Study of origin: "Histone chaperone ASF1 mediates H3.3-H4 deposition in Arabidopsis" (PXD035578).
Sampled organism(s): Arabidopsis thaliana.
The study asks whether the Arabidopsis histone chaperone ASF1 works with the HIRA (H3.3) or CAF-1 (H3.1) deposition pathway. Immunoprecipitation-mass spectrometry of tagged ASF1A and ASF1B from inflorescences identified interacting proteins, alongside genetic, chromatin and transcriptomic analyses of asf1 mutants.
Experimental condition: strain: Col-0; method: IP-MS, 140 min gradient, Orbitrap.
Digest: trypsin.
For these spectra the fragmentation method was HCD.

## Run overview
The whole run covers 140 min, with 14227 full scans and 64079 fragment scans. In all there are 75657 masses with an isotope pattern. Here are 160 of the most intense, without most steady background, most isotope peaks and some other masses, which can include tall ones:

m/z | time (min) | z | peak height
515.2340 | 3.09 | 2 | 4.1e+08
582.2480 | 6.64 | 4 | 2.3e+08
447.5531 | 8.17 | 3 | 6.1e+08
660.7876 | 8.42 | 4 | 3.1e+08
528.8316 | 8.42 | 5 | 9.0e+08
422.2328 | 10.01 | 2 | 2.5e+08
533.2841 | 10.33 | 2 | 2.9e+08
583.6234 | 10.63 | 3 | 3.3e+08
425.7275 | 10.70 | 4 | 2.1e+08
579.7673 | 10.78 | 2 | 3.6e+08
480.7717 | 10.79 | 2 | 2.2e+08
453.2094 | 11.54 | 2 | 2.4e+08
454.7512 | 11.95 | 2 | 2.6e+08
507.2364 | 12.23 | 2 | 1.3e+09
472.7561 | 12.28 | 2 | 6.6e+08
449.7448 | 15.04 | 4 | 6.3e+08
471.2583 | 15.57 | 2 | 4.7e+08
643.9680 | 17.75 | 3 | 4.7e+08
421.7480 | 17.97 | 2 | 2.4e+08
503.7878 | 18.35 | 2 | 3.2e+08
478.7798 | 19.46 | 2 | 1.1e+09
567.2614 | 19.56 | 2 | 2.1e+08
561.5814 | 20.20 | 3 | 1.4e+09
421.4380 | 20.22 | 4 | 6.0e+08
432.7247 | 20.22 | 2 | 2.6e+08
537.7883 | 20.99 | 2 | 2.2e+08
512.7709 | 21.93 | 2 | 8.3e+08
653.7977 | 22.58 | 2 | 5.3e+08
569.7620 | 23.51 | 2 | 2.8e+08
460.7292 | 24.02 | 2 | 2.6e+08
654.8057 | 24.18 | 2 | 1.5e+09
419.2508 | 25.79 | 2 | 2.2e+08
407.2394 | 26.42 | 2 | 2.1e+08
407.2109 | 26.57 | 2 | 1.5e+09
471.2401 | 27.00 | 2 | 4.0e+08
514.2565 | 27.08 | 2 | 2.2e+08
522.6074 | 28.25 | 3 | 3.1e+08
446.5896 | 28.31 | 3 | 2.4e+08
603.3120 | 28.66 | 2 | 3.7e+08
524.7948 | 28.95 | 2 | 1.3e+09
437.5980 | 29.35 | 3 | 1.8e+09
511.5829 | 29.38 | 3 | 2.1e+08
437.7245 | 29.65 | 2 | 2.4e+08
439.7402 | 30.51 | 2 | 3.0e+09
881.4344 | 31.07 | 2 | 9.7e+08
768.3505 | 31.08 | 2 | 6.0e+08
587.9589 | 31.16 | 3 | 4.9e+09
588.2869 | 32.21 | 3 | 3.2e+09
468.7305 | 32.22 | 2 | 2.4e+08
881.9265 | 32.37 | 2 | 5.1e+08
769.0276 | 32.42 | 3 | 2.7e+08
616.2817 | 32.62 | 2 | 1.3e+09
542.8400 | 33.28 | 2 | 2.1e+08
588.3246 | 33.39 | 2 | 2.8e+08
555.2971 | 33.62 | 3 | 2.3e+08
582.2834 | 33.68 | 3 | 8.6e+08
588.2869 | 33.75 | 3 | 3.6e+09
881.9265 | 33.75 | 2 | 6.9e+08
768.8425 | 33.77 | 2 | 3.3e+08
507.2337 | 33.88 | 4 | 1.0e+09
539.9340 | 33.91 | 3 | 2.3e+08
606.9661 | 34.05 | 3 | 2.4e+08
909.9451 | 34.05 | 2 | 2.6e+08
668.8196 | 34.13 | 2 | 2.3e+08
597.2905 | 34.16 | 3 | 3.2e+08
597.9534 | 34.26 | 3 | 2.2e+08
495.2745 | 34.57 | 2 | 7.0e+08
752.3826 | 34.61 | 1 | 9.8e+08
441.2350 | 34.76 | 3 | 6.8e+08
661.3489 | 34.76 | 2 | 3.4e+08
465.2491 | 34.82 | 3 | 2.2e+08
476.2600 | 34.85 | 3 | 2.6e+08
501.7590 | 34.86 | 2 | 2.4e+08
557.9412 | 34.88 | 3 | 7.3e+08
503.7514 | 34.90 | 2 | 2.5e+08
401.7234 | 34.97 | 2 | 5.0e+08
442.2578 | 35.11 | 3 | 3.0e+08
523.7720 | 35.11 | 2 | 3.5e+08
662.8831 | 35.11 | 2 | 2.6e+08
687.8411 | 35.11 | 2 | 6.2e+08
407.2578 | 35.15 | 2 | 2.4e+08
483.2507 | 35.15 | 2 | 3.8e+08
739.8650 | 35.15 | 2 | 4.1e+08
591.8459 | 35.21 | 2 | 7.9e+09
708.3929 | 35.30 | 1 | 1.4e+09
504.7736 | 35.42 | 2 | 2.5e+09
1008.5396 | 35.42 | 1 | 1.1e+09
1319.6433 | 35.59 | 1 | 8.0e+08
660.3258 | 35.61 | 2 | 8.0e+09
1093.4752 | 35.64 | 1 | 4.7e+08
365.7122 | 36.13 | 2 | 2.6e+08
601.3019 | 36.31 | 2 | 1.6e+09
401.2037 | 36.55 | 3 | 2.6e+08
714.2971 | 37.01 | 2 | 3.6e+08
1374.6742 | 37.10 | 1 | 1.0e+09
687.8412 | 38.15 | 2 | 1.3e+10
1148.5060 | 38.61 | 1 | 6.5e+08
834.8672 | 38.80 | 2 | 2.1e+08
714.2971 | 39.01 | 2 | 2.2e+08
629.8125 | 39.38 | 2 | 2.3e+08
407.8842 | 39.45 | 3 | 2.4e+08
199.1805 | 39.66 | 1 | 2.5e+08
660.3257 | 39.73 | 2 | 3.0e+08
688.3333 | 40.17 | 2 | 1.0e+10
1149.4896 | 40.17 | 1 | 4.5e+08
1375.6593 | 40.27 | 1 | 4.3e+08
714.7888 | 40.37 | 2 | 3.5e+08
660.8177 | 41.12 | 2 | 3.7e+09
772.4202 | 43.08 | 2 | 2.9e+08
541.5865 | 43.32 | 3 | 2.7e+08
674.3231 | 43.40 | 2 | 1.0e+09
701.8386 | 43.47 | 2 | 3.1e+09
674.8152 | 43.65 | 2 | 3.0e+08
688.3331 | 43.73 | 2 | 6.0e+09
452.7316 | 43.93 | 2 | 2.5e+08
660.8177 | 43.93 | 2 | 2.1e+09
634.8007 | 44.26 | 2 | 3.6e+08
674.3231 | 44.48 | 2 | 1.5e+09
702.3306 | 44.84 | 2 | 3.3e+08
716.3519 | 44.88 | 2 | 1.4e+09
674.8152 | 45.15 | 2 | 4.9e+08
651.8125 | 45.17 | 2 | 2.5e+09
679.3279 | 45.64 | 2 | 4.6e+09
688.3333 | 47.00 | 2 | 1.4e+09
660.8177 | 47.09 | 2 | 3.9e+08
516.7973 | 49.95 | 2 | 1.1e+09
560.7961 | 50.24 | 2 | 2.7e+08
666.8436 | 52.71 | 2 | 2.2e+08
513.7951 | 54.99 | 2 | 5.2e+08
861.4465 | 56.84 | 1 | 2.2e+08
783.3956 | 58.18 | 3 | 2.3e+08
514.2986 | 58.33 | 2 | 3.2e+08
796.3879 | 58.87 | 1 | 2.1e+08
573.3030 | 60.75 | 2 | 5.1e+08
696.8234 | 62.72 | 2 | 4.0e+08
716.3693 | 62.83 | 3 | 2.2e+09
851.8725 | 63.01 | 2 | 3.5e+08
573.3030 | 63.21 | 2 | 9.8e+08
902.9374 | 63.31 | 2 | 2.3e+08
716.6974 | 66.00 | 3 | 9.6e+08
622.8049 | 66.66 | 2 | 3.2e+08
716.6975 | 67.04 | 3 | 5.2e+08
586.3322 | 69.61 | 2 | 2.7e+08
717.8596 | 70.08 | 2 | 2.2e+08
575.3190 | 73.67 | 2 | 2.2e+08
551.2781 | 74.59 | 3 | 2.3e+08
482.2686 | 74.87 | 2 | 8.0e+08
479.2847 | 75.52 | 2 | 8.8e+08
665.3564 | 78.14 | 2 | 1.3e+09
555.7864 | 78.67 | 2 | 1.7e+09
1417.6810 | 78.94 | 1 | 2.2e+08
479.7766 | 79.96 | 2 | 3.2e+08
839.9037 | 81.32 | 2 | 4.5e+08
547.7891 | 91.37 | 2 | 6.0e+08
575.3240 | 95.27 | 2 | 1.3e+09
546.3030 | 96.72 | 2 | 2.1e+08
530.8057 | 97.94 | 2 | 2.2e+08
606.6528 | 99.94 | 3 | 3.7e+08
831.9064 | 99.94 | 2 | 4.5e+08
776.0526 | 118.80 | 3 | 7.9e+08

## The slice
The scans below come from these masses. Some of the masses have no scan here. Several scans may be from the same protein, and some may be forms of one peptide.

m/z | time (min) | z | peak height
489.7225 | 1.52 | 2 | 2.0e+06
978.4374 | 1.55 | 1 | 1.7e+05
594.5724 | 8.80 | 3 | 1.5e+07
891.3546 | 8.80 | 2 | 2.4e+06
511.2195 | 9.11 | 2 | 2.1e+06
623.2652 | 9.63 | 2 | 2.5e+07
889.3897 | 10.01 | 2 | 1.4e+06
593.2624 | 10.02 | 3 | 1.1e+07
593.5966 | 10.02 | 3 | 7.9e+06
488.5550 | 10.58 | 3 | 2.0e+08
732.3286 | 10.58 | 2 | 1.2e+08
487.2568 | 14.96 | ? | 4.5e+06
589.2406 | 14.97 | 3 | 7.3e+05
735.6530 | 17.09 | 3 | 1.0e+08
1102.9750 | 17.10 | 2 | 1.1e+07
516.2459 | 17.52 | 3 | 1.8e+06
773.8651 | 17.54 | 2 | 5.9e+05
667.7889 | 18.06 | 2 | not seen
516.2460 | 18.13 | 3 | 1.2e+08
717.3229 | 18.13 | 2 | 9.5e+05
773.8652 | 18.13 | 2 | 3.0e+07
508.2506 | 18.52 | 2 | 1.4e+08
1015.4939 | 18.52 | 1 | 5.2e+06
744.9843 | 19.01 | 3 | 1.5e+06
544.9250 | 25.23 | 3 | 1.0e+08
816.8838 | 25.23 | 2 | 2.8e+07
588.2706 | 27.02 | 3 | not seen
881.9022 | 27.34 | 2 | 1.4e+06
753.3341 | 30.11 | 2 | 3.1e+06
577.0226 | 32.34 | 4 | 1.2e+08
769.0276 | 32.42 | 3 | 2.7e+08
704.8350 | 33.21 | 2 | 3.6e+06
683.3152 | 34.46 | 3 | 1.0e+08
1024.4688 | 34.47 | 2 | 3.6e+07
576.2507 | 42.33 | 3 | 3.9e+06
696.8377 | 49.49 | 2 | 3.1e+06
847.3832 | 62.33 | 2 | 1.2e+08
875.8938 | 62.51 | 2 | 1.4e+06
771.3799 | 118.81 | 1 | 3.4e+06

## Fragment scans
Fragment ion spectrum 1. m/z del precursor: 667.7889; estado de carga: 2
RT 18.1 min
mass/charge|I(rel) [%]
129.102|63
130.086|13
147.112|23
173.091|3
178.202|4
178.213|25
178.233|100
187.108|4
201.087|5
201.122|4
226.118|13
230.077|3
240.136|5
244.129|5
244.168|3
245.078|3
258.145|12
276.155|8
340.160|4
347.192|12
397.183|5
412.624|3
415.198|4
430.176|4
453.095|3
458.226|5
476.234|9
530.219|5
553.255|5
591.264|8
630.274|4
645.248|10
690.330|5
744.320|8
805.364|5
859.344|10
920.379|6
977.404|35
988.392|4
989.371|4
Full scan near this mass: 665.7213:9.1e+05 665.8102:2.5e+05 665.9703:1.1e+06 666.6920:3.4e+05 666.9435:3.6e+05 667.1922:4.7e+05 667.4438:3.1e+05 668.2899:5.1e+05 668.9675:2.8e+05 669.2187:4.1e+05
Suggested sequence: GGDKGDDVDEAEK (0.99)
Peak assignments:
129.10  y1-H2O
130.09  y1-NH3
147.11  y1
173.09  internal EA-CO
201.09  internal EA
230.08  b3
244.13  internal DK
245.08  internal DE
258.15  y2-H2O
276.16  y2
340.16  b4-H2O
347.19  y3
397.18  b5-H2O
415.20  b5
430.18  b9++
458.23  y4-H2O
476.23  y4
530.22  b6
553.26  y10++
591.26  y5
630.27  y12-H2O++
645.25  b7
690.33  y6
744.32  b8
805.36  y7
859.34  b9
920.38  y8
977.40  y9
988.39  b10

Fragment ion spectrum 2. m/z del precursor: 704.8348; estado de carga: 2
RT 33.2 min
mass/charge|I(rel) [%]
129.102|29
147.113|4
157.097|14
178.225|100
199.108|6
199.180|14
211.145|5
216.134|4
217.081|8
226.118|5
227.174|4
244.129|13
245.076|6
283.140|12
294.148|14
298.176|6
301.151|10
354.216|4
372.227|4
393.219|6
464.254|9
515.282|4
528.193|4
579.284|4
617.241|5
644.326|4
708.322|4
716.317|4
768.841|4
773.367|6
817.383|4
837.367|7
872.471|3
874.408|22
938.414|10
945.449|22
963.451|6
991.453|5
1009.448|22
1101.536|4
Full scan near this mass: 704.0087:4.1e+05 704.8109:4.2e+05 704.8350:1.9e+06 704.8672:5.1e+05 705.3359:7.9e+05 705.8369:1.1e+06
Suggested sequence: GVSGVATEEDAVM[+15.9949]K (0.99)
Peak assignments:
129.10  a2
147.11  y1
157.10  b2
216.13  a3
217.08  internal ED-CO
226.12  b3-H2O
244.13  b3
245.08  internal ED
283.14  b4-H2O
294.15  y2
301.15  b4
393.22  y3
464.25  y4
515.28  y5-CH4SO
579.28  y5
644.33  y6-CH4SO
708.32  y6
773.37  y7-CH4SO
837.37  y7
938.41  y8
945.45  y9-CH4SO
1009.45  y9
1101.54  y11-CH4SO

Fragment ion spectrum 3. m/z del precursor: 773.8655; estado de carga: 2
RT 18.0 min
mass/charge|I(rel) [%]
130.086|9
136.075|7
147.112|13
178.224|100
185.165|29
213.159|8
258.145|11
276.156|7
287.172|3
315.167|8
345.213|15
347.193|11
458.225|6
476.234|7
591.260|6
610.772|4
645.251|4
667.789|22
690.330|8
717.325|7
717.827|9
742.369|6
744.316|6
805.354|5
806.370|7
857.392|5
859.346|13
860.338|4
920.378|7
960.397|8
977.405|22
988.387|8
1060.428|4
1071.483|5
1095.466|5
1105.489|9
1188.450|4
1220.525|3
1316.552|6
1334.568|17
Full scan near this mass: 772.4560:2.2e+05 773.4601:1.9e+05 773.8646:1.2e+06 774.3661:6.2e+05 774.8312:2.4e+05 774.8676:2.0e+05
Against scan 1, the neutral mass is about 212.15 Da heavier. Shared peaks include scan 1's y2, y3, y4, y5, y6, y7, y8 and y9. Shifted by that mass: scan 1's b6 to 742.37 (b8 here), b7 to 857.39 (b9 here), b9 to 1071.48 (b11 here).
Suggested sequence: LVGGDKGDDVDEAEK (0.99)
Peak assignments:
130.09  y1-NH3
147.11  y1
185.17  a2
213.16  b2
258.15  y2-H2O
276.16  y2
347.19  y3
458.23  y4-H2O
476.23  y4
591.26  y5
610.77  y11++
667.79  y13++
690.33  y6
717.33  y14++
717.83  y14++ 13C
742.37  b8
805.35  y7
857.39  b9
920.38  y8
977.41  y9
1071.48  b11
1105.49  y10
1220.53  y11
1316.55  y13-H2O
1334.57  y13

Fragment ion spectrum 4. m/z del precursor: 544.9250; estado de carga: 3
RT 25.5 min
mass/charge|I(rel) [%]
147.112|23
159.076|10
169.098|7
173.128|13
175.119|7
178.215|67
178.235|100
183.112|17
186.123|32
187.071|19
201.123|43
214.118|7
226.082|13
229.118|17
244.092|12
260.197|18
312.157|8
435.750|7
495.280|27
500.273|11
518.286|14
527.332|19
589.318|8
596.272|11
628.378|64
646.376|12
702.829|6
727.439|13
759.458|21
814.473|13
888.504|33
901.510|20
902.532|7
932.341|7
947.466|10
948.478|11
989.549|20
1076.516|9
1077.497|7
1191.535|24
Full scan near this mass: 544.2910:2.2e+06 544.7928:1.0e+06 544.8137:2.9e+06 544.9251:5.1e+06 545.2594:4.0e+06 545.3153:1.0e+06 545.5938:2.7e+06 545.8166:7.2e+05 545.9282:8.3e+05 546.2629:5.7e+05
Suggested sequence: VENVDEDDKEEALK (0.99)
Peak assignments:
147.11  y1
201.12  a2
229.12  b2
260.20  y2
589.32  y5
596.27  y10++
702.83  y12++
947.47  y8
948.48  y8 13C
1076.52  y9
1191.54  y10

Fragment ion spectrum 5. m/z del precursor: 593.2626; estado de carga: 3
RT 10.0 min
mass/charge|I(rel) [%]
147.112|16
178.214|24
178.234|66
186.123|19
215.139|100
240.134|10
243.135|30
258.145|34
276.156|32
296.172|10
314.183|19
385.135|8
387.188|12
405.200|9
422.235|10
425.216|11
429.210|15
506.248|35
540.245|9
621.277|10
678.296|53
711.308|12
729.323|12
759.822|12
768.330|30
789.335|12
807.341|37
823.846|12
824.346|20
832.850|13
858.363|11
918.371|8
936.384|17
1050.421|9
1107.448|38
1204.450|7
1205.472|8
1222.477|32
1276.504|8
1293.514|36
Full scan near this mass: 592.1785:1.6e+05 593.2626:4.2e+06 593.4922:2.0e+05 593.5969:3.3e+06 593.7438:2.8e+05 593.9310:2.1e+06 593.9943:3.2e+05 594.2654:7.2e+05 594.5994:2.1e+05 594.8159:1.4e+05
Suggested sequence: LEGGKAN[+0.9840]GNEEGDTEEK (0.98)
Peak assignments:
147.11  y1
186.12  internal GK
215.14  a2
243.14  b2
258.15  y2-H2O
276.16  y2
314.18  internal GGKA
387.19  y3-H2O
405.20  y3
506.25  y4
621.28  y5
678.30  y6
711.31  y13++
759.82  y15-NH3++
768.33  y15++
789.34  y7-H2O
807.34  y7
823.85  y16-H2O++
824.35  y16-NH3++
832.85  y16++
918.37  y8-H2O
936.38  y8
1050.42  y9
1107.45  y10
1222.48  y11
1293.51  y12

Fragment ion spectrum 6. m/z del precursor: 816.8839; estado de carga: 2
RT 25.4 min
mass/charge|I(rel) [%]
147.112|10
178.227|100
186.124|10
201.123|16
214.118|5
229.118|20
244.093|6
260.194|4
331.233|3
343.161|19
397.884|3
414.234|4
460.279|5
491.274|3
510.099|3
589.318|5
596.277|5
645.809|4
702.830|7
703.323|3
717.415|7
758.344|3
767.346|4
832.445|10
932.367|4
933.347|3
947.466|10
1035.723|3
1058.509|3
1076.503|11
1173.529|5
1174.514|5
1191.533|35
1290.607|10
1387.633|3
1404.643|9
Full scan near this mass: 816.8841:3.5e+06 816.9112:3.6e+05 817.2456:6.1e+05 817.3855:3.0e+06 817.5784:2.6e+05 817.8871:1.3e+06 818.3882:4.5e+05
The same neutral mass as scan 4, at another charge and at about the same time. Recurring here: scan 4's y1, y2, y5, y8, y9, y10, y10++ and y12++.
Suggested sequence: VENVDEDDKEEALK (0.99)
Peak assignments:
147.11  y1
186.12  internal NV-CO
201.12  a2
214.12  internal NV
229.12  b2
244.09  internal EN
260.19  y2
331.23  y3
343.16  b3
460.28  y4
589.32  y5
596.28  y10++
645.81  y11++
702.83  y12++
717.42  y6
758.34  y13-H2O++
767.35  y13++
832.45  y7
947.47  y8
1058.51  y9-H2O
1076.50  y9
1173.53  y10-H2O
1174.51  y10-NH3
1191.53  y10
1290.61  y11
1387.63  y12-NH3
1404.64  y12

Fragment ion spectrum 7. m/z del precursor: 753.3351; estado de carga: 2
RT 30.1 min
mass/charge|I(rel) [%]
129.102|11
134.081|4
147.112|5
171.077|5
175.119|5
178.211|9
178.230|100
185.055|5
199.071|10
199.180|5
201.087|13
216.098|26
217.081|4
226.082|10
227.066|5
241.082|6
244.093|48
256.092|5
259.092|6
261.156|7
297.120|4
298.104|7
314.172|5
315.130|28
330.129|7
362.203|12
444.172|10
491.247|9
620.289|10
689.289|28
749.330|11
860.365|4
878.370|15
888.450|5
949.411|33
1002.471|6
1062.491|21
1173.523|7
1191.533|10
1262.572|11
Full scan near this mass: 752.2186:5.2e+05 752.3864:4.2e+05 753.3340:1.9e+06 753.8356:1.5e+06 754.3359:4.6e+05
Suggested sequence: NEAELAEEEETNK (0.99)
Peak assignments:
129.10  y1-H2O
147.11  y1
201.09  internal EA
216.10  a2
226.08  b2-H2O
227.07  b2-NH3
241.08  internal EE-H2O
244.09  b2
259.09  internal EE
261.16  y2
297.12  b3-H2O
298.10  b3-NH3
314.17  internal AEL
315.13  b3
330.13  internal EAE
362.20  y3
444.17  b4
491.25  y4
620.29  y5
749.33  y6
860.37  y7-H2O
878.37  y7
949.41  y8
1062.49  y9
1173.52  y10-H2O
1191.53  y10
1262.57  y11

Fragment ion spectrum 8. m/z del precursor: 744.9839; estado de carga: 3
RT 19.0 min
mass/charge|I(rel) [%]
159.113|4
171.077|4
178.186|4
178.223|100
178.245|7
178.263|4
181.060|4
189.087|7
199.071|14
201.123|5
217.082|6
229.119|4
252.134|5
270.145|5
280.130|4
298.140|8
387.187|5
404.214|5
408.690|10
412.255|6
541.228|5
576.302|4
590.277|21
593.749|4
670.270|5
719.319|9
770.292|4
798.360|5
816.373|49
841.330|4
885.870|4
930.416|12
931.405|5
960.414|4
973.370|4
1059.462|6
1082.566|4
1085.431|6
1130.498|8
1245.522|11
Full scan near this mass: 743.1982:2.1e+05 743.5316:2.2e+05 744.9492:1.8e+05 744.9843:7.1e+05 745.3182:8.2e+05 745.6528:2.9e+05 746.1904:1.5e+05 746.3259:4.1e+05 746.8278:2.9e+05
Suggested sequence: ESVES[+27.9949]ADNKDAENPEGEQEK (0.25) / ESVESADNK[+27.9949]DAENPEGEQEK (0.15)
Positional isomers that this scan does not fully resolve.
Peak assignments, assuming the first:
189.09  a2
199.07  b2-H2O
201.12  internal VE-CO
217.08  b2
229.12  internal VE
298.14  b3-H2O
387.19  y3-NH3
404.21  y3
408.69  y7++
541.23  internal PEGEQ
590.28  y5
670.27  internal PEGEQE
719.32  y6
798.36  y7-H2O
816.37  y7
885.87  y16-H2O++
930.42  y8
1059.46  y9
1085.43  b10-H2O
1130.50  y10
1245.52  y11

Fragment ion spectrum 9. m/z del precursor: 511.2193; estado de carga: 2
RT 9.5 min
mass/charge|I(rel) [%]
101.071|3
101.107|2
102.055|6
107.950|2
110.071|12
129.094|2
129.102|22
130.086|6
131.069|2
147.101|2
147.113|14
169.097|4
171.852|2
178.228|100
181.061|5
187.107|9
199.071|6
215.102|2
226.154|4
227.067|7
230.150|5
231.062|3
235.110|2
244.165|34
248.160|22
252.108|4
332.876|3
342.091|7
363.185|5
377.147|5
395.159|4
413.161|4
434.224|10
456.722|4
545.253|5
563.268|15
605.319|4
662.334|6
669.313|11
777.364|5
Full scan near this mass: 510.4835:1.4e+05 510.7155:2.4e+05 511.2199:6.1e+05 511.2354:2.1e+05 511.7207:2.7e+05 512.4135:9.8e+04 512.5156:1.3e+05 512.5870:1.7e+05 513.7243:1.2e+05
Suggested sequence: EDDVEADTK (0.99)
Peak assignments:
101.11  imm(K)
102.06  a1
129.10  y1-H2O
130.09  y1-NH3
147.11  y1
227.07  b2-H2O
230.15  y2-H2O
248.16  y2
342.09  b3-H2O
363.19  y3
434.22  y4
545.25  y5-H2O
563.27  y5
662.33  y6
777.36  y7

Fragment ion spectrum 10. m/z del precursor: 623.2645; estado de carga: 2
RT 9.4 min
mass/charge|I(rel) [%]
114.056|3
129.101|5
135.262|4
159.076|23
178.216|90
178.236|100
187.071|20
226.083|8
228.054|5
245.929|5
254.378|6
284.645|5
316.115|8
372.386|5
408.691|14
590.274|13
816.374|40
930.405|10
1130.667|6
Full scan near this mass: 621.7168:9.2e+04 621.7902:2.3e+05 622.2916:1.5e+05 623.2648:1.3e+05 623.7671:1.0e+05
Suggested sequence: DAENPEGEQEK (0.90)
Peak assignments:
129.10  y1-H2O
159.08  a2
187.07  b2
316.12  b3
408.69  y7++
590.27  y5
816.37  y7
930.41  y8

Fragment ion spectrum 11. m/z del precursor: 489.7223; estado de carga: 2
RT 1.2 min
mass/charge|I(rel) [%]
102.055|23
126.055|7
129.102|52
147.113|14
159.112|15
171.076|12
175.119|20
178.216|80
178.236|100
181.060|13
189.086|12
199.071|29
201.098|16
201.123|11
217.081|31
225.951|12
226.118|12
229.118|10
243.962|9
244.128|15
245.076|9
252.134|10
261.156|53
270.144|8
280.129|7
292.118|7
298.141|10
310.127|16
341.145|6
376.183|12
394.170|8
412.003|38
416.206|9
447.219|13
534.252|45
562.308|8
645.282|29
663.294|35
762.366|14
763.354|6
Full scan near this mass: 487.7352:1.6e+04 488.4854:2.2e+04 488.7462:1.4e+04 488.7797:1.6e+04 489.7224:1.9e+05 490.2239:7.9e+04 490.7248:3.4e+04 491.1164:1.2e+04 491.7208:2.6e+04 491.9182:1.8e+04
Suggested sequence: ESVESADNK (0.99)
Peak assignments:
102.06  a1
129.10  y1-H2O
147.11  y1
189.09  a2
199.07  b2-H2O
201.12  internal VE-CO
217.08  b2
229.12  internal VE
244.13  y2-NH3
261.16  y2
298.14  b3-H2O
376.18  y3
447.22  y4
534.25  y5
645.28  y6-H2O
663.29  y6
762.37  y7

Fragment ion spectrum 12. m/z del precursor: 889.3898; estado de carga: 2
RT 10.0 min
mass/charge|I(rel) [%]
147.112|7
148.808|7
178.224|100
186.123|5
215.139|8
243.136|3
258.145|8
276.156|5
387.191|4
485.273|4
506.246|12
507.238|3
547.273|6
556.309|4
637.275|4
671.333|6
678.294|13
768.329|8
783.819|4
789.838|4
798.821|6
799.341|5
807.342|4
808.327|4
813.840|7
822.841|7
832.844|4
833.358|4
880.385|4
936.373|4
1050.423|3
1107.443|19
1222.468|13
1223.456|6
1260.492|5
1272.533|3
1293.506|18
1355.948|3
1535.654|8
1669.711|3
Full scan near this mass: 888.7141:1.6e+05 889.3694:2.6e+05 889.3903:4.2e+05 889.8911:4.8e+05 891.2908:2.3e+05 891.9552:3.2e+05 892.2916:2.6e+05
The same neutral mass as scan 5, at another charge and at about the same time. The peaks in common include scan 5's y7, y8, y9, y10, y11, y12, y15++ and y16++.
Suggested sequence: LEGGKAN[+0.9840]GNEEGDTEEK (0.99)
Peak assignments:
147.11  y1
186.12  internal GK
215.14  a2
243.14  b2
258.15  y2-H2O
276.16  y2
387.19  y3-H2O
485.27  b5
506.25  y4
556.31  b6
671.33  b7
678.29  y6
768.33  y15++
807.34  y7
832.84  y16++
880.39  p-H2O++
936.37  y8
1050.42  y9
1107.44  y10
1222.47  y11
1272.53  b13
1293.51  y12
1535.65  y15

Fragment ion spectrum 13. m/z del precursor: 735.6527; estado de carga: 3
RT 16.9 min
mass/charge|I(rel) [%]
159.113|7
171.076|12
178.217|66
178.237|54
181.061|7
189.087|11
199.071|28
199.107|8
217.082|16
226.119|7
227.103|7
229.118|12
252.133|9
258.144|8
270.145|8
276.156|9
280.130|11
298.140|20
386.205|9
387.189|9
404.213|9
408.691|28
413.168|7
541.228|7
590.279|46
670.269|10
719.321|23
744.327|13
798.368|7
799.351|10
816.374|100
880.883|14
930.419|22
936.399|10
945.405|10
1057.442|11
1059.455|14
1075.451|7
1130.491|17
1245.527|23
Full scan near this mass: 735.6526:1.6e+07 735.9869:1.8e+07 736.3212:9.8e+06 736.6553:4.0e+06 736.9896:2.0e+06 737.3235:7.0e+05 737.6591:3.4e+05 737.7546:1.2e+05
Relative to scan 10, the neutral mass is about 959.42 Da heavier. Shared peaks include that scan's y5, y7, y7++ and y8.
Suggested sequence: ESVESADNKDAENPEGEQEK (0.99)
Peak assignments:
189.09  a2
199.07  b2-H2O
199.11  internal PE-CO
217.08  b2
227.10  internal PE
229.12  internal VE
258.14  y2-H2O
276.16  y2
298.14  b3-H2O
386.21  y3-H2O
387.19  y3-NH3
404.21  y3
408.69  y7++
413.17  internal PEGE
541.23  internal PEGEQ
590.28  y5
670.27  internal PEGEQE
719.32  y6
744.33  y13++
798.37  y7-H2O
799.35  y7-NH3
816.37  y7
880.88  y16++
930.42  y8
936.40  y17-H2O++
945.41  y17++
1057.44  b10-H2O
1059.46  y9
1075.45  b10
1130.49  y10
1245.53  y11

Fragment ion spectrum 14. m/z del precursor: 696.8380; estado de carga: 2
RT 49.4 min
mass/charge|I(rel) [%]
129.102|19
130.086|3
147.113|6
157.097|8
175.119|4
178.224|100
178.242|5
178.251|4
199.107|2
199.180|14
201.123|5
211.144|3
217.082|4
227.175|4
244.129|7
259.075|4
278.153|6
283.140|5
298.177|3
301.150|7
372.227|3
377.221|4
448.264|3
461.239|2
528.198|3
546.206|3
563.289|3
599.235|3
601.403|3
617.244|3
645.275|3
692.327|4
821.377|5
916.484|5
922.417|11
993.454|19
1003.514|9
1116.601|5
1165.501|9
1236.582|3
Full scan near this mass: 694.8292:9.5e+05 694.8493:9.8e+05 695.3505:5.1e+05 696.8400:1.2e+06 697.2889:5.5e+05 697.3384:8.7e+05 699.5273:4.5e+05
Compared with scan 2, the neutral mass is about 15.99 Da lighter. Shared peaks include that scan's b2, b3, b4 and y1. Shifted by that mass: scan 2's y2 to 278.15, y3 to 377.22, y5 to 563.29, y6 to 692.33, y7 to 821.38.
Suggested sequence: GVSGVATEEDAVMK (0.99)
Peak assignments:
129.10  a2
130.09  y1-NH3
147.11  y1
157.10  b2
244.13  b3
278.15  y2
283.14  b4-H2O
301.15  b4
377.22  y3
563.29  y5
692.33  y6
821.38  y7
922.42  y8
993.45  y9
1236.58  y12

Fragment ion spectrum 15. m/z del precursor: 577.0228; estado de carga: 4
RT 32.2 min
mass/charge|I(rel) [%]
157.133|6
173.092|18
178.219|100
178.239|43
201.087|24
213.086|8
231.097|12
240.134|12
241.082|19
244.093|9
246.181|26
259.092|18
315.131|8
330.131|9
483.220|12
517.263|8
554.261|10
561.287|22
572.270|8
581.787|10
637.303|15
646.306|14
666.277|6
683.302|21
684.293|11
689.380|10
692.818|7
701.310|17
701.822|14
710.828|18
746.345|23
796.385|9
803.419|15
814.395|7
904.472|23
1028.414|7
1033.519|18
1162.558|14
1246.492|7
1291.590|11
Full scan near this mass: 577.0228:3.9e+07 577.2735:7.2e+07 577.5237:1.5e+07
Suggested sequence: EKNEAELAEEEETNKGEEVK (0.99)
Peak assignments:
173.09  internal EA-CO
201.09  internal EA
213.09  internal ET-H2O
231.10  internal ET
240.13  b2-H2O
241.08  internal EE-H2O
244.09  internal NE
246.18  y2
259.09  internal EE
315.13  internal NEA
330.13  internal EAE
483.22  b4-H2O
517.26  y9++
554.26  b5-H2O
561.29  y5
572.27  b5
581.79  y10++
637.30  y11-H2O++
646.31  y11++
684.29  b6-NH3
689.38  y6
701.31  b6
701.82  y12-H2O++
710.83  y12++
746.35  y13++
796.39  b7-H2O
803.42  y7
814.40  b7
904.47  y8
1033.52  y9
1162.56  y10
1291.59  y11

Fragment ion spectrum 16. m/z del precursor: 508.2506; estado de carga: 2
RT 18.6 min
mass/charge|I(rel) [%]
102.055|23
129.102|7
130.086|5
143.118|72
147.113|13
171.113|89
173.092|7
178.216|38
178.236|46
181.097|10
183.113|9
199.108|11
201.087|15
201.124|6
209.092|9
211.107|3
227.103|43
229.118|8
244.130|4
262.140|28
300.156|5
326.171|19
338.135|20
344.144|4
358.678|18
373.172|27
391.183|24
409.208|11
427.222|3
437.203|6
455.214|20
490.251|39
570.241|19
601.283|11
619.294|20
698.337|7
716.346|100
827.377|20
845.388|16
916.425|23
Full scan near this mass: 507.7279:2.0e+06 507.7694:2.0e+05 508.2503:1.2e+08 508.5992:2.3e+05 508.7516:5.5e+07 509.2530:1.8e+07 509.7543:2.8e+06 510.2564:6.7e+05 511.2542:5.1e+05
Suggested sequence: VAEPEVEDK (0.99)
Peak assignments:
102.06  imm(E)
129.10  y1-H2O
130.09  y1-NH3
143.12  a2
147.11  y1
171.11  b2
173.09  internal AE-CO
199.11  internal EP-CO
201.09  internal AE
201.12  internal EV-CO
209.09  internal EP-H2O
211.11  internal EV-H2O
227.10  internal EP
229.12  internal EV
244.13  y2-H2O
262.14  y2
300.16  b3
326.17  internal PEV
344.14  internal VED
358.68  y6++
373.17  y3-H2O
391.18  y3
455.21  internal EPEV
490.25  y4
570.24  internal PEVED
601.28  y5-H2O
619.29  y5
698.34  y6-H2O
716.35  y6
827.38  y7-H2O
845.39  y7
916.43  y8

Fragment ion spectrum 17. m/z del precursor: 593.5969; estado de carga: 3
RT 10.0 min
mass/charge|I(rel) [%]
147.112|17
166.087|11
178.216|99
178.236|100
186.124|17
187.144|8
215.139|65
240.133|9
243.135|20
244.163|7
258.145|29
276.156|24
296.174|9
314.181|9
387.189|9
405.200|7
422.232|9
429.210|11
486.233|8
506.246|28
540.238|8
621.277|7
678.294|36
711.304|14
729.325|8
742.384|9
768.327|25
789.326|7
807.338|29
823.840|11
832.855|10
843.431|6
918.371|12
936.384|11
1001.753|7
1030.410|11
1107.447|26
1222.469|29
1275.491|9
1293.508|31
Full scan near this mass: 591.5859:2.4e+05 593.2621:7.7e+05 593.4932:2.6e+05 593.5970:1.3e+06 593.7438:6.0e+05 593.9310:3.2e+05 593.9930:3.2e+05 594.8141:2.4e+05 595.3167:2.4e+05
Suggested sequence: LEGGKAN[+0.9840]GNEEGDTEEK via the M+1 peak (0.90)
Peak assignments:
147.11  y1
186.12  internal GK
215.14  a2
243.14  b2
258.15  y2-H2O
276.16  y2
314.18  internal GGKA
387.19  y3-H2O
405.20  y3
486.23  b10++
506.25  y4
621.28  y5
678.29  y6
711.30  y13++
768.33  y15++
789.33  y7-H2O
807.34  y7
823.84  y16-H2O++
832.86  y16++
918.37  y8-H2O
936.38  y8
1107.45  y10
1222.47  y11
1275.49  y12-H2O
1293.51  y12

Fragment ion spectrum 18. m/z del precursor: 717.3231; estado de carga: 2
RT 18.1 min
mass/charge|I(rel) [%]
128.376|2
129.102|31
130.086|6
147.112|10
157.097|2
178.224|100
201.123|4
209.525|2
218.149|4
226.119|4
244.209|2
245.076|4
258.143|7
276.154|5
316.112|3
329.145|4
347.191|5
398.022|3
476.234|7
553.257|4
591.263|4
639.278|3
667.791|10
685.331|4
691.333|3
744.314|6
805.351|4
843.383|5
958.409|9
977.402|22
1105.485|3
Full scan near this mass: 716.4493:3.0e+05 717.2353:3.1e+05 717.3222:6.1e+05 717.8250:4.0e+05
Relative to scan 1, the neutral mass is about 99.07 Da heavier. Shared peaks include that scan's y1, y2, y3, y4, y5, y7, y9 and y10++. Moved by the same mass: that scan's b3 to 329.15 (b4 here), b7 to 744.31 (b8 here), b8 to 843.38 (b9 here), b9 to 958.41 (b10 here).
Suggested sequence: VGGDKGDDVDEAEK (0.99)
Peak assignments:
129.10  a2
130.09  y1-NH3
147.11  y1
157.10  b2
245.08  internal DE
258.14  y2-H2O
276.15  y2
316.11  internal DEA
329.15  b4
347.19  y3
476.23  y4
553.26  y10++
591.26  y5
639.28  y12++
667.79  y13++
744.31  b8
805.35  y7
843.38  b9
958.41  b10
977.40  y9
1105.49  y10

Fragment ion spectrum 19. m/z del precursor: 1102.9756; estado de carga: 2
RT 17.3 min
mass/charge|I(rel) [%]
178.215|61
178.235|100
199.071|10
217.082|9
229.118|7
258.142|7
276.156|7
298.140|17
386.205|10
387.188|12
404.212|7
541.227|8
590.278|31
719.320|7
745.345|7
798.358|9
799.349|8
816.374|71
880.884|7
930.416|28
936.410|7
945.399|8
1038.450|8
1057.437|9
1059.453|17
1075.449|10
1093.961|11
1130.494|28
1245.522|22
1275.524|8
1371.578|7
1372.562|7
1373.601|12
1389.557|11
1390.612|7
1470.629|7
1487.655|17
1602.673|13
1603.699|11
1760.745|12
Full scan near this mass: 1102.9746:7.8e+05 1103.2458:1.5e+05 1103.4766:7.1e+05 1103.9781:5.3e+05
The same neutral mass as scan 13, in a different charge state and at about the same time. Recurring here: that scan's y6, y7, y8, y9, y10, y11, y16++ and y17++.
Suggested sequence: ESVESADNKDAENPEGEQEK (0.99)
Peak assignments:
199.07  b2-H2O
217.08  b2
229.12  internal VE
258.14  y2-H2O
276.16  y2
298.14  b3-H2O
386.21  y3-H2O
387.19  y3-NH3
404.21  y3
541.23  internal PEGEQ
590.28  y5
719.32  y6
798.36  y7-H2O
799.35  y7-NH3
816.37  y7
880.88  y16++
930.42  y8
936.41  y17-H2O++
945.40  y17++
1038.45  y19++
1057.44  b10-H2O
1059.45  y9
1075.45  b10
1093.96  p-H2O++
1130.49  y10
1245.52  y11
1275.52  b12
1371.58  b13-H2O
1372.56  b13-NH3
1373.60  y12
1389.56  b13
1470.63  y13-NH3
1487.66  y13
1602.67  y14
1760.75  y16

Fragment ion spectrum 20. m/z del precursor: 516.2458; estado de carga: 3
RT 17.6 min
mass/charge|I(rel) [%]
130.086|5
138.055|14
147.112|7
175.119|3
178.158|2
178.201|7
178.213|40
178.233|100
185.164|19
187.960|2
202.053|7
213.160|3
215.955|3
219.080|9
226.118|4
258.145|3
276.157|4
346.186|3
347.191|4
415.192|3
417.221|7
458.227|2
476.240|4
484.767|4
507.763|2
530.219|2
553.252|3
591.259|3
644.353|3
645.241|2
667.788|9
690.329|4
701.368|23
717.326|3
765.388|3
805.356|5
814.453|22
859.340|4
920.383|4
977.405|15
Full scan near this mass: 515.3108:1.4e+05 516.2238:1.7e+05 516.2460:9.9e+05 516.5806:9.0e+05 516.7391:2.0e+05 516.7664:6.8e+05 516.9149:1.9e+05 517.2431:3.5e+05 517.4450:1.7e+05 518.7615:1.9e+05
The same neutral mass as scan 3, in a different charge state and at about the same time. Recurring here: scan 3's y4, y5, y6, y7, y8, y9, y13++ and y14++.
Suggested sequence: LVGGDKGDDVDEAEK (0.99)
Peak assignments:
130.09  y1-NH3
147.11  y1
185.16  a2
213.16  b2
258.15  y2-H2O
276.16  y2
347.19  y3
458.23  y4-H2O
476.24  y4
553.25  y10++
591.26  y5
667.79  y13++
690.33  y6
717.33  y14++
805.36  y7
920.38  y8
977.41  y9
Probably mixed in: AM[+15.9949]IGQVAGGGR (2+, m/z 516.77): y1 175.12, b2 219.08, y4 346.19, y5 417.22, y8 701.37, y9 814.45

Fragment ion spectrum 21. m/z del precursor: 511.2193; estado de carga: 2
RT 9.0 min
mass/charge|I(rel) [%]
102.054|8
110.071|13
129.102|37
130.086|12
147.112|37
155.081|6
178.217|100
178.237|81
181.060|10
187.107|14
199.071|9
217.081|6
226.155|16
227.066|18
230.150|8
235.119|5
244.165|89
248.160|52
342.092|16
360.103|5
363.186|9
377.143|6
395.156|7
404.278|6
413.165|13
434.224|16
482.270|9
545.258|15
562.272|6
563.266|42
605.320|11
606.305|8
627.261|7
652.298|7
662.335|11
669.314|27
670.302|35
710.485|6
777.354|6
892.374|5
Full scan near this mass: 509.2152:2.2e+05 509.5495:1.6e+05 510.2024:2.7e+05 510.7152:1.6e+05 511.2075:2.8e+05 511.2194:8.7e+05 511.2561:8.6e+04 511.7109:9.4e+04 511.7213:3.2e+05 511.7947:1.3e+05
Same precursor as scan 9 and at about the same time. Recurring here: that scan's y1, y2, y3, y4, y5, y6 and y7.
Suggested sequence: EDDVEADTK (0.99)
Peak assignments:
102.05  a1
129.10  y1-H2O
130.09  y1-NH3
147.11  y1
217.08  a2
227.07  b2-H2O
230.15  y2-H2O
248.16  y2
342.09  b3-H2O
360.10  b3
363.19  y3
434.22  y4
545.26  y5-H2O
563.27  y5
662.34  y6
777.35  y7

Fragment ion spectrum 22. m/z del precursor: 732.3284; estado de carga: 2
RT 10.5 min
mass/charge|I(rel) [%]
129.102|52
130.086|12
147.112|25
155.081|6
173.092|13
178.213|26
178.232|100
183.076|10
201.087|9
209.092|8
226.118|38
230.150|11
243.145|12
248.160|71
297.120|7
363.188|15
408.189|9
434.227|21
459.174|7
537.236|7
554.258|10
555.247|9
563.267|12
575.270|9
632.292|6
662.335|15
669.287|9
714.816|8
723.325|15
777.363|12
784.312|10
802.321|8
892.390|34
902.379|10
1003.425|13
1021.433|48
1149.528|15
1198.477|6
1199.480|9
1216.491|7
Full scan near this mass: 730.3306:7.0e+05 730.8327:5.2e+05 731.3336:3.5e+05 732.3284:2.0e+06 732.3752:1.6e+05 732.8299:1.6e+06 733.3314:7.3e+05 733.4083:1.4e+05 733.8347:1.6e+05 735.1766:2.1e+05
Relative to scan 9, this peptide measures about 442.22 Da heavier. The peaks in common include that scan's y1, y2, y3, y4, y5, y6 and y7.
Suggested sequence: EANKEDDVEADTK (0.99)
Peak assignments:
129.10  y1-H2O
130.09  y1-NH3
147.11  y1
173.09  a2
183.08  b2-H2O
201.09  b2
230.15  y2-H2O
243.15  internal NK
248.16  y2
297.12  b3-H2O
363.19  y3
434.23  y4
459.17  internal EDDV
554.26  b5-H2O
555.25  b5-NH3
563.27  y5
575.27  y10++
632.29  y11++
662.34  y6
669.29  b6-H2O
723.33  p-H2O++
777.36  y7
784.31  b7-H2O
802.32  b7
892.39  y8
1003.43  y9-H2O
1021.43  y9
1149.53  y10
1198.48  b11-H2O
1199.48  b11-NH3
1216.49  b11

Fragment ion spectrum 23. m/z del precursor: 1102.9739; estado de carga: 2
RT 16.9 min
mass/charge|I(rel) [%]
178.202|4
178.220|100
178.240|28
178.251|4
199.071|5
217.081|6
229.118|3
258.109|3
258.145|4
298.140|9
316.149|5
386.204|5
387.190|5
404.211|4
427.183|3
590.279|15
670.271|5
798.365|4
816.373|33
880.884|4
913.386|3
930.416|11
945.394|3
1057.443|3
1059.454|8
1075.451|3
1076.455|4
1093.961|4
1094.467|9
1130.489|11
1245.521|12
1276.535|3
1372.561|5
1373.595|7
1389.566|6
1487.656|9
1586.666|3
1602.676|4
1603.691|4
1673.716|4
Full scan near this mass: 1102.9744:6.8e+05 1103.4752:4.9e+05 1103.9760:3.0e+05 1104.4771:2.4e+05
The same neutral mass as scan 13, in a different charge state and at about the same time. Shared peaks include that scan's y5, y7, y8, y9, y10, y11, y16++ and y17++.
Suggested sequence: ESVESADNKDAENPEGEQEK (0.99)
Peak assignments:
199.07  b2-H2O
217.08  b2
229.12  internal VE
258.11  internal EQ
258.15  y2-H2O
298.14  b3-H2O
316.15  b3
386.20  y3-H2O
387.19  y3-NH3
404.21  y3
427.18  b4-H2O
590.28  y5
798.37  y7-H2O
816.37  y7
880.88  y16++
913.39  y8-NH3
930.42  y8
945.39  y17++
1057.44  b10-H2O
1059.45  y9
1075.45  b10
1076.46  b10 13C
1093.96  p-H2O++
1094.47  p-NH3++
1130.49  y10
1245.52  y11
1372.56  b13-NH3
1373.60  y12
1389.57  b13
1487.66  y13
1602.68  y14
1603.69  y14 13C
1673.72  y15

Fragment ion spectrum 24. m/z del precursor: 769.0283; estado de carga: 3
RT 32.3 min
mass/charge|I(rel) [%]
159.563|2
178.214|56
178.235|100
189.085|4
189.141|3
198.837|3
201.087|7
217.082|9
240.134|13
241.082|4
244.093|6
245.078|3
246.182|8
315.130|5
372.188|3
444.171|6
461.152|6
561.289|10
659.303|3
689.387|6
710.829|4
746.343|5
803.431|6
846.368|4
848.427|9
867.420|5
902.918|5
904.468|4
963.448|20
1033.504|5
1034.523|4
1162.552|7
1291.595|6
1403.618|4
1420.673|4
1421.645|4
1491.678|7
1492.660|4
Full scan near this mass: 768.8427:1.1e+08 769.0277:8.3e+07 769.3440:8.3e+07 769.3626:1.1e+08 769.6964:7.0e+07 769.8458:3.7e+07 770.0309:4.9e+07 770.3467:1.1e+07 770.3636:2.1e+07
The same neutral mass as scan 15, at another charge and at about the same time. Shared peaks include that scan's y6, y7, y8, y9, y10, y11, y12++ and y13++.
Suggested sequence: EKNEAELAEEEETNKGEEVK (0.99)
Peak assignments:
240.13  b2-H2O
246.18  y2
315.13  internal NEA
372.19  b3
444.17  internal NEAE
561.29  y5
689.39  y6
710.83  y12++
746.34  y13++
803.43  y7
867.42  y15++
902.92  y16++
904.47  y8
1033.50  y9
1162.55  y10
1291.60  y11
1403.62  y12-NH3
1491.68  y13

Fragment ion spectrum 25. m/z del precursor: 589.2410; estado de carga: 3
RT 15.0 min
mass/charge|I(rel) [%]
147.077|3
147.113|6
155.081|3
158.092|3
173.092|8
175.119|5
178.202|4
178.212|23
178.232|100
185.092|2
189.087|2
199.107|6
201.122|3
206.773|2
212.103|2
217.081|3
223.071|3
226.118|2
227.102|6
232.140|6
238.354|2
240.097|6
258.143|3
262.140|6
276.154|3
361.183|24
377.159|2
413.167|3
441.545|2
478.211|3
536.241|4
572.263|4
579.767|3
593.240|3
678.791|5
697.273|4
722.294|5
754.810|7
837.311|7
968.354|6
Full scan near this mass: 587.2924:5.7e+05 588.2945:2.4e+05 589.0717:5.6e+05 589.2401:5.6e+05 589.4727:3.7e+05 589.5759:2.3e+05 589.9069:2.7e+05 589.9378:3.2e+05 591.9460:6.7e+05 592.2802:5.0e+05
Suggested sequence: EQPEADKMDEDTDDK (0.99)
Peak assignments:
147.11  y1
189.09  y3++
240.10  b2-H2O
262.14  y2
478.21  y4
593.24  y5
697.27  y12-H2O++
722.29  y6
754.81  y13++
837.31  y7
968.35  y8

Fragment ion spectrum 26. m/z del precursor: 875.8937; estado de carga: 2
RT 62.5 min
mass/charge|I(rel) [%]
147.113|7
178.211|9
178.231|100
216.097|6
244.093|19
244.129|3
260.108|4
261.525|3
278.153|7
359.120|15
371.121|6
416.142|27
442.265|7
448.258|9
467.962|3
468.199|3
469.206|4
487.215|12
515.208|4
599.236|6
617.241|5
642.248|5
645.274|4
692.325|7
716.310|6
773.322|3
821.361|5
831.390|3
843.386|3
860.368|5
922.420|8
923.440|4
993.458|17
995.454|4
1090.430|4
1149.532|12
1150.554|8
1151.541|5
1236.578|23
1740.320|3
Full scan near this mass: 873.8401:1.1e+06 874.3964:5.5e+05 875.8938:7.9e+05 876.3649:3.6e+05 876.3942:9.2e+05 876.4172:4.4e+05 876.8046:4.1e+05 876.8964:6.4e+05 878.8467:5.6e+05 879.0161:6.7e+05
Against scan 14, this peptide measures about 358.11 Da heavier. Shared peaks include that scan's y1, y2, y6, y8, y9 and y12. Shifted by that mass: scan 14's b2 to 515.21 (b5 here).
Suggested sequence: [+57.0215]-ADDGVSGVATEEDAVMK (0.70)
Peak assignments:
147.11  y1
216.10  a2
244.09  b2
244.13  internal GVS
278.15  y2
359.12  b3
416.14  b4
448.26  y4
487.22  a5
515.21  b5
692.33  y6
922.42  y8
993.46  y9
1236.58  y12

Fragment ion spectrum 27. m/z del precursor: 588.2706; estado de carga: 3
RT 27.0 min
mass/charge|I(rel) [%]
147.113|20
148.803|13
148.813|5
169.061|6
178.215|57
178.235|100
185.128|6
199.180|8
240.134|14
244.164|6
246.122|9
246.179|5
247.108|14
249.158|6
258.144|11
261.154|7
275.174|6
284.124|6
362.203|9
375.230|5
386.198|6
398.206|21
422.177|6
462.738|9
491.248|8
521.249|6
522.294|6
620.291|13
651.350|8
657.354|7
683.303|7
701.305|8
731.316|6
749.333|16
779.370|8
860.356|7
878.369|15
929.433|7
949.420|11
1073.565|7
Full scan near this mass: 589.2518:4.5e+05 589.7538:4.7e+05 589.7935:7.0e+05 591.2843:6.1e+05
Against scan 7, this peptide measures about 257.13 Da heavier. Shared peaks include that scan's y1, y2, y3, y4, y5, y6, y7 and y8. Moved by the same mass: that scan's b4 to 701.31 (b6 here).
Suggested sequence: EKNEAELAEEEETNK (0.99)
Peak assignments:
147.11  y1
240.13  b2-H2O
246.12  y4++
258.14  b2
261.15  y2
362.20  y3
491.25  y4
620.29  y5
683.30  b6-H2O
701.31  b6
731.32  y6-H2O
749.33  y6
860.36  y7-H2O
878.37  y7
949.42  y8

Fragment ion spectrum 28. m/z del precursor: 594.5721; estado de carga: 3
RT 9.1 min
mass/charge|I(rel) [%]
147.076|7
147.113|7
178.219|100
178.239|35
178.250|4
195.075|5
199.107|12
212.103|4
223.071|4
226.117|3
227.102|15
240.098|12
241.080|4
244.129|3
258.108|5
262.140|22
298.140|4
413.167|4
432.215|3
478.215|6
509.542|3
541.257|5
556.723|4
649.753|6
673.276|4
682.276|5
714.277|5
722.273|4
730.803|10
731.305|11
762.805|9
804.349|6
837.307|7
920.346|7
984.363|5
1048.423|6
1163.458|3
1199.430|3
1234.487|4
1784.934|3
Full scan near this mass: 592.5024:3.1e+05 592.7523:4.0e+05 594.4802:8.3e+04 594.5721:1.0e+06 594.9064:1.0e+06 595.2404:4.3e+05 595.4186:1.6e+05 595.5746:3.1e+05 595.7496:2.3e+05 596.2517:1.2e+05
Compared with scan 25, this peptide measures about 15.99 Da heavier. Shared peaks include that scan's y1, y2, y4 and y7. Shifted by that mass, divided by the ion's charge: scan 25's y13++ to 762.81.
Suggested sequence: EQPEADKM[+15.9949]DEDTDDK (0.99)
Peak assignments:
147.11  y1
240.10  b2-H2O
241.08  b2-NH3
244.13  y2-H2O
258.11  b2
262.14  y2
298.14  internal PEA
413.17  internal PEAD
478.22  y4
541.26  internal PEADK
556.72  y9++
649.75  y11++
682.28  y12-CH4SO++
714.28  y12++
722.27  y6
730.80  y13-CH4SO++
731.31  y13-CH4SO++ 13C
762.81  y13++
837.31  y7
920.35  y8-CH4SO

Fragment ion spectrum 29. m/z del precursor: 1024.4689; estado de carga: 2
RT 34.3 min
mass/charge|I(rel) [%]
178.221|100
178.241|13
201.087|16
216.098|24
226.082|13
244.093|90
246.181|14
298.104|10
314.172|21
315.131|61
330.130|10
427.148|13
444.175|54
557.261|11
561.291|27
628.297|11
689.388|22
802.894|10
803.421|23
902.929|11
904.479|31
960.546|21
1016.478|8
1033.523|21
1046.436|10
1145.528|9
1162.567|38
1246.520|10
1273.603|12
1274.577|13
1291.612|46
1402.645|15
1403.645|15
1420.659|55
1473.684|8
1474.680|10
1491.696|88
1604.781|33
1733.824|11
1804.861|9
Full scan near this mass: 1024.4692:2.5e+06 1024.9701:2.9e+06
Relative to scan 15, the neutral mass is about 257.14 Da lighter. Recurring here: that scan's y2, y5, y6, y7, y8, y9, y10 and y11. Shifted by that mass: scan 15's b5 to 315.13 (b3 here), b6 to 444.18 (b4 here), b7 to 557.26 (b5 here).
Suggested sequence: NEAELAEEEETNKGEEVK (0.99)
Peak assignments:
201.09  internal EA
216.10  a2
226.08  b2-H2O
244.09  b2
246.18  y2
298.10  b3-NH3
314.17  internal AEL
315.13  b3
330.13  internal EAE
427.15  b4-NH3
444.18  b4
557.26  b5
561.29  y5
628.30  b6
689.39  y6
802.89  y14++
803.42  y7
902.93  y16++
904.48  y8
1033.52  y9
1145.53  y10-NH3
1162.57  y10
1273.60  y11-H2O
1274.58  y11-NH3
1291.61  y11
1402.65  y12-H2O
1403.65  y12-NH3
1420.66  y12
1473.68  y13-H2O
1474.68  y13-NH3
1491.70  y13
1604.78  y14
1733.82  y15
1804.86  y16

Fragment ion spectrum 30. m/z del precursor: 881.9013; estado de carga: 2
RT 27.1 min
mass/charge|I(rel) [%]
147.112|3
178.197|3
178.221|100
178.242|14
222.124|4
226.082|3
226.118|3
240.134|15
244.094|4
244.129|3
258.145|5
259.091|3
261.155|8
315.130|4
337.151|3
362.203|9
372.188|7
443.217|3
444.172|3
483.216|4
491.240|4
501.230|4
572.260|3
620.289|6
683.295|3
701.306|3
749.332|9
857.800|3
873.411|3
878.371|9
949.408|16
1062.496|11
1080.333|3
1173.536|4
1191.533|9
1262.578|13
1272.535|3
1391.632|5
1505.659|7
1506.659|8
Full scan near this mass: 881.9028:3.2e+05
The same neutral mass as scan 27, in a different charge state and at about the same time. Shared peaks include that scan's y1, y2, y3, y4, y5, y6, y7 and y8.
Suggested sequence: EKNEAELAEEEETNK (0.99)
Peak assignments:
147.11  y1
226.08  internal NE-H2O
240.13  b2-H2O
244.09  internal NE
244.13  y2-NH3
258.15  b2
259.09  internal EE
261.16  y2
315.13  internal NEA
362.20  y3
372.19  b3
443.22  b8++
444.17  internal NEAE
483.22  b4-H2O
491.24  y4
501.23  b4
572.26  b5
620.29  y5
683.30  b6-H2O
701.31  b6
749.33  y6
878.37  y7
949.41  y8
1062.50  y9
1173.54  y10-H2O
1191.53  y10
1262.58  y11
1391.63  y12
1505.66  y13
1506.66  y13 13C

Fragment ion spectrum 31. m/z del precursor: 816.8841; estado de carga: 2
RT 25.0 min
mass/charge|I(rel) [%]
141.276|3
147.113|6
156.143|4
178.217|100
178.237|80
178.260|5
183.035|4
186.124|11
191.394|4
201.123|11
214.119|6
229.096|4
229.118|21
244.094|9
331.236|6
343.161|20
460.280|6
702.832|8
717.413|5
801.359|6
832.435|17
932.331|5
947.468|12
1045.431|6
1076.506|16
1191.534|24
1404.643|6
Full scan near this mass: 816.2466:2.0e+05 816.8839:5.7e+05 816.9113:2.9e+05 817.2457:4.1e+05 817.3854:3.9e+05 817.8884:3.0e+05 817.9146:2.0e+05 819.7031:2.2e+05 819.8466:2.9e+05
The same precursor as scan 6 and at about the same time. Recurring here: that scan's y4, y6, y7, y8, y9, y10, y12 and y12++.
Suggested sequence: VENVDEDDKEEALK (0.99)
Peak assignments:
147.11  y1
201.12  a2
229.12  b2
331.24  y3
343.16  b3
460.28  y4
702.83  y12++
717.41  y6
832.44  y7
947.47  y8
1076.51  y9
1191.53  y10
1404.64  y12

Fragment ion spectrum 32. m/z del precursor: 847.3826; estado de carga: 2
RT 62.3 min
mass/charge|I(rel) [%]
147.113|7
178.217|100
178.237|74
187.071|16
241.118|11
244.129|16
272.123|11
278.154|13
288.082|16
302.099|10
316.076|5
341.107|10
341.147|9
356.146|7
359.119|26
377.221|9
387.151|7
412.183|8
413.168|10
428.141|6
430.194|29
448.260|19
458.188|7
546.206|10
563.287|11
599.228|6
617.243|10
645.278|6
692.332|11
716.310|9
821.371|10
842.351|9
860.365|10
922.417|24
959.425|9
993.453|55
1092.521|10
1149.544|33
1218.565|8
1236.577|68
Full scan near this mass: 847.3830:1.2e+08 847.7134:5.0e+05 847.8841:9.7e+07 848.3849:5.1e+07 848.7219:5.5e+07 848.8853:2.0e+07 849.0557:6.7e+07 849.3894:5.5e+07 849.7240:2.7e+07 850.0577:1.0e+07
Against scan 14, the neutral mass is about 301.09 Da heavier. Shared peaks include scan 14's y2, y3, y5, y6, y7, y8, y9 and y12. Shifted by that mass: that scan's b2 to 458.19 (b5 here).
Suggested sequence: ADDGVSGVATEEDAVMK (0.99)
Peak assignments:
147.11  y1
187.07  b2
244.13  internal GVS
272.12  internal DGV
278.15  y2
288.08  internal DDG
302.10  b3
341.11  b4-H2O
359.12  b4
377.22  y3
387.15  internal DDGV
430.19  a5
448.26  y4
458.19  b5
563.29  y5
692.33  y6
821.37  y7
922.42  y8
993.45  y9
1092.52  y10
1149.54  y11
1218.57  y12-H2O
1236.58  y12

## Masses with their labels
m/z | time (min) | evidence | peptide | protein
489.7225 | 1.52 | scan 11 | ESVESADNK | DEK4
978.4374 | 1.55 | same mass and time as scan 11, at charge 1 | ESVESADNK | DEK4
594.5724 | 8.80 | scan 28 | EQPEADKM[+15.9949]DEDTDDK | DEK4
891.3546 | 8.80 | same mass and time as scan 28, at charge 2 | EQPEADKM[+15.9949]DEDTDDK | DEK4
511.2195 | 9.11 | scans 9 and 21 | EDDVEADTK | DEK4
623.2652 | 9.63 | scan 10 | DAENPEGEQEK | DEK4
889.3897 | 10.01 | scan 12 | LEGGKAN[+0.9840]GNEEGDTEEK | DEK4
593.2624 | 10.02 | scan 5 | LEGGKAN[+0.9840]GNEEGDTEEK | DEK4
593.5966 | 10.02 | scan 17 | LEGGKAN[+0.9840]GNEEGDTEEK via the M+1 peak | DEK4
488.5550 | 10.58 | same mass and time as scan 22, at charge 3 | EANKEDDVEADTK | DEK4
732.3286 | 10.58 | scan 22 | EANKEDDVEADTK | DEK4
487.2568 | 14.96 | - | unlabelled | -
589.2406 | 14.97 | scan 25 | EQPEADKMDEDTDDK | DEK4
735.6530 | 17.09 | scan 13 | ESVESADNKDAENPEGEQEK | DEK4
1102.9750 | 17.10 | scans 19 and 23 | ESVESADNKDAENPEGEQEK | DEK4
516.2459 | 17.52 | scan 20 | LVGGDKGDDVDEAEK | DEK4
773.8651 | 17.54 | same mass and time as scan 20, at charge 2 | LVGGDKGDDVDEAEK | DEK4
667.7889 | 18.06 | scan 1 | GGDKGDDVDEAEK | DEK4
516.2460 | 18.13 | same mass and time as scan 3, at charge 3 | LVGGDKGDDVDEAEK | DEK4
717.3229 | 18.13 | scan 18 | VGGDKGDDVDEAEK | DEK4
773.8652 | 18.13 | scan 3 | LVGGDKGDDVDEAEK | DEK4
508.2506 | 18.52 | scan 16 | VAEPEVEDK | DEK4
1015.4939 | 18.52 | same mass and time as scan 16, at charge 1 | VAEPEVEDK | DEK4
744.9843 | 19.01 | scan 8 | ESVES[+27.9949]ADNKDAENPEGEQEK (only a guess) | DEK4, if the peptide is right
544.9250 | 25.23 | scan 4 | VENVDEDDKEEALK | DEK4
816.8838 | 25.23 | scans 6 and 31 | VENVDEDDKEEALK | DEK4
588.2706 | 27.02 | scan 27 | EKNEAELAEEEETNK | DEK4
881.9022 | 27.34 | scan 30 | EKNEAELAEEEETNK | DEK4
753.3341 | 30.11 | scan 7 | NEAELAEEEETNK | DEK4
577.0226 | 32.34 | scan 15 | EKNEAELAEEEETNKGEEVK | DEK4
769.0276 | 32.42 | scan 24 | EKNEAELAEEEETNKGEEVK | DEK4
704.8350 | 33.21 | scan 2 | GVSGVATEEDAVM[+15.9949]K | DEK4
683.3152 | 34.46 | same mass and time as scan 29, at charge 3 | NEAELAEEEETNKGEEVK | DEK4
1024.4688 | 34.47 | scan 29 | NEAELAEEEETNKGEEVK | DEK4
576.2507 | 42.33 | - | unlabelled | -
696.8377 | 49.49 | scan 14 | GVSGVATEEDAVMK | DEK4
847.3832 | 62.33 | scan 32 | ADDGVSGVATEEDAVMK | DEK4
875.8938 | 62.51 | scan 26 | [+57.0215]-ADDGVSGVATEEDAVMK (uncertain) | DEK4, if the peptide is right
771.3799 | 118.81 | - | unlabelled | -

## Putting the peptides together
- Scans 1, 2, 3, 4, 5, 6, 7, 9, 10, 11, 12, 13, 14, 15, 16, 17, 18, 19, 20, 21, 22, 23, 24, 25, 27, 28, 29, 30, 31 and 32: 18 peptides of DEK domain-containing chromatin-associated protein 4 (DEK4, F4K4Y5). These scans cover residues 90-104, 108-144 and 151-238 of its 778 residues. Scans 8 and 26 may belong here too.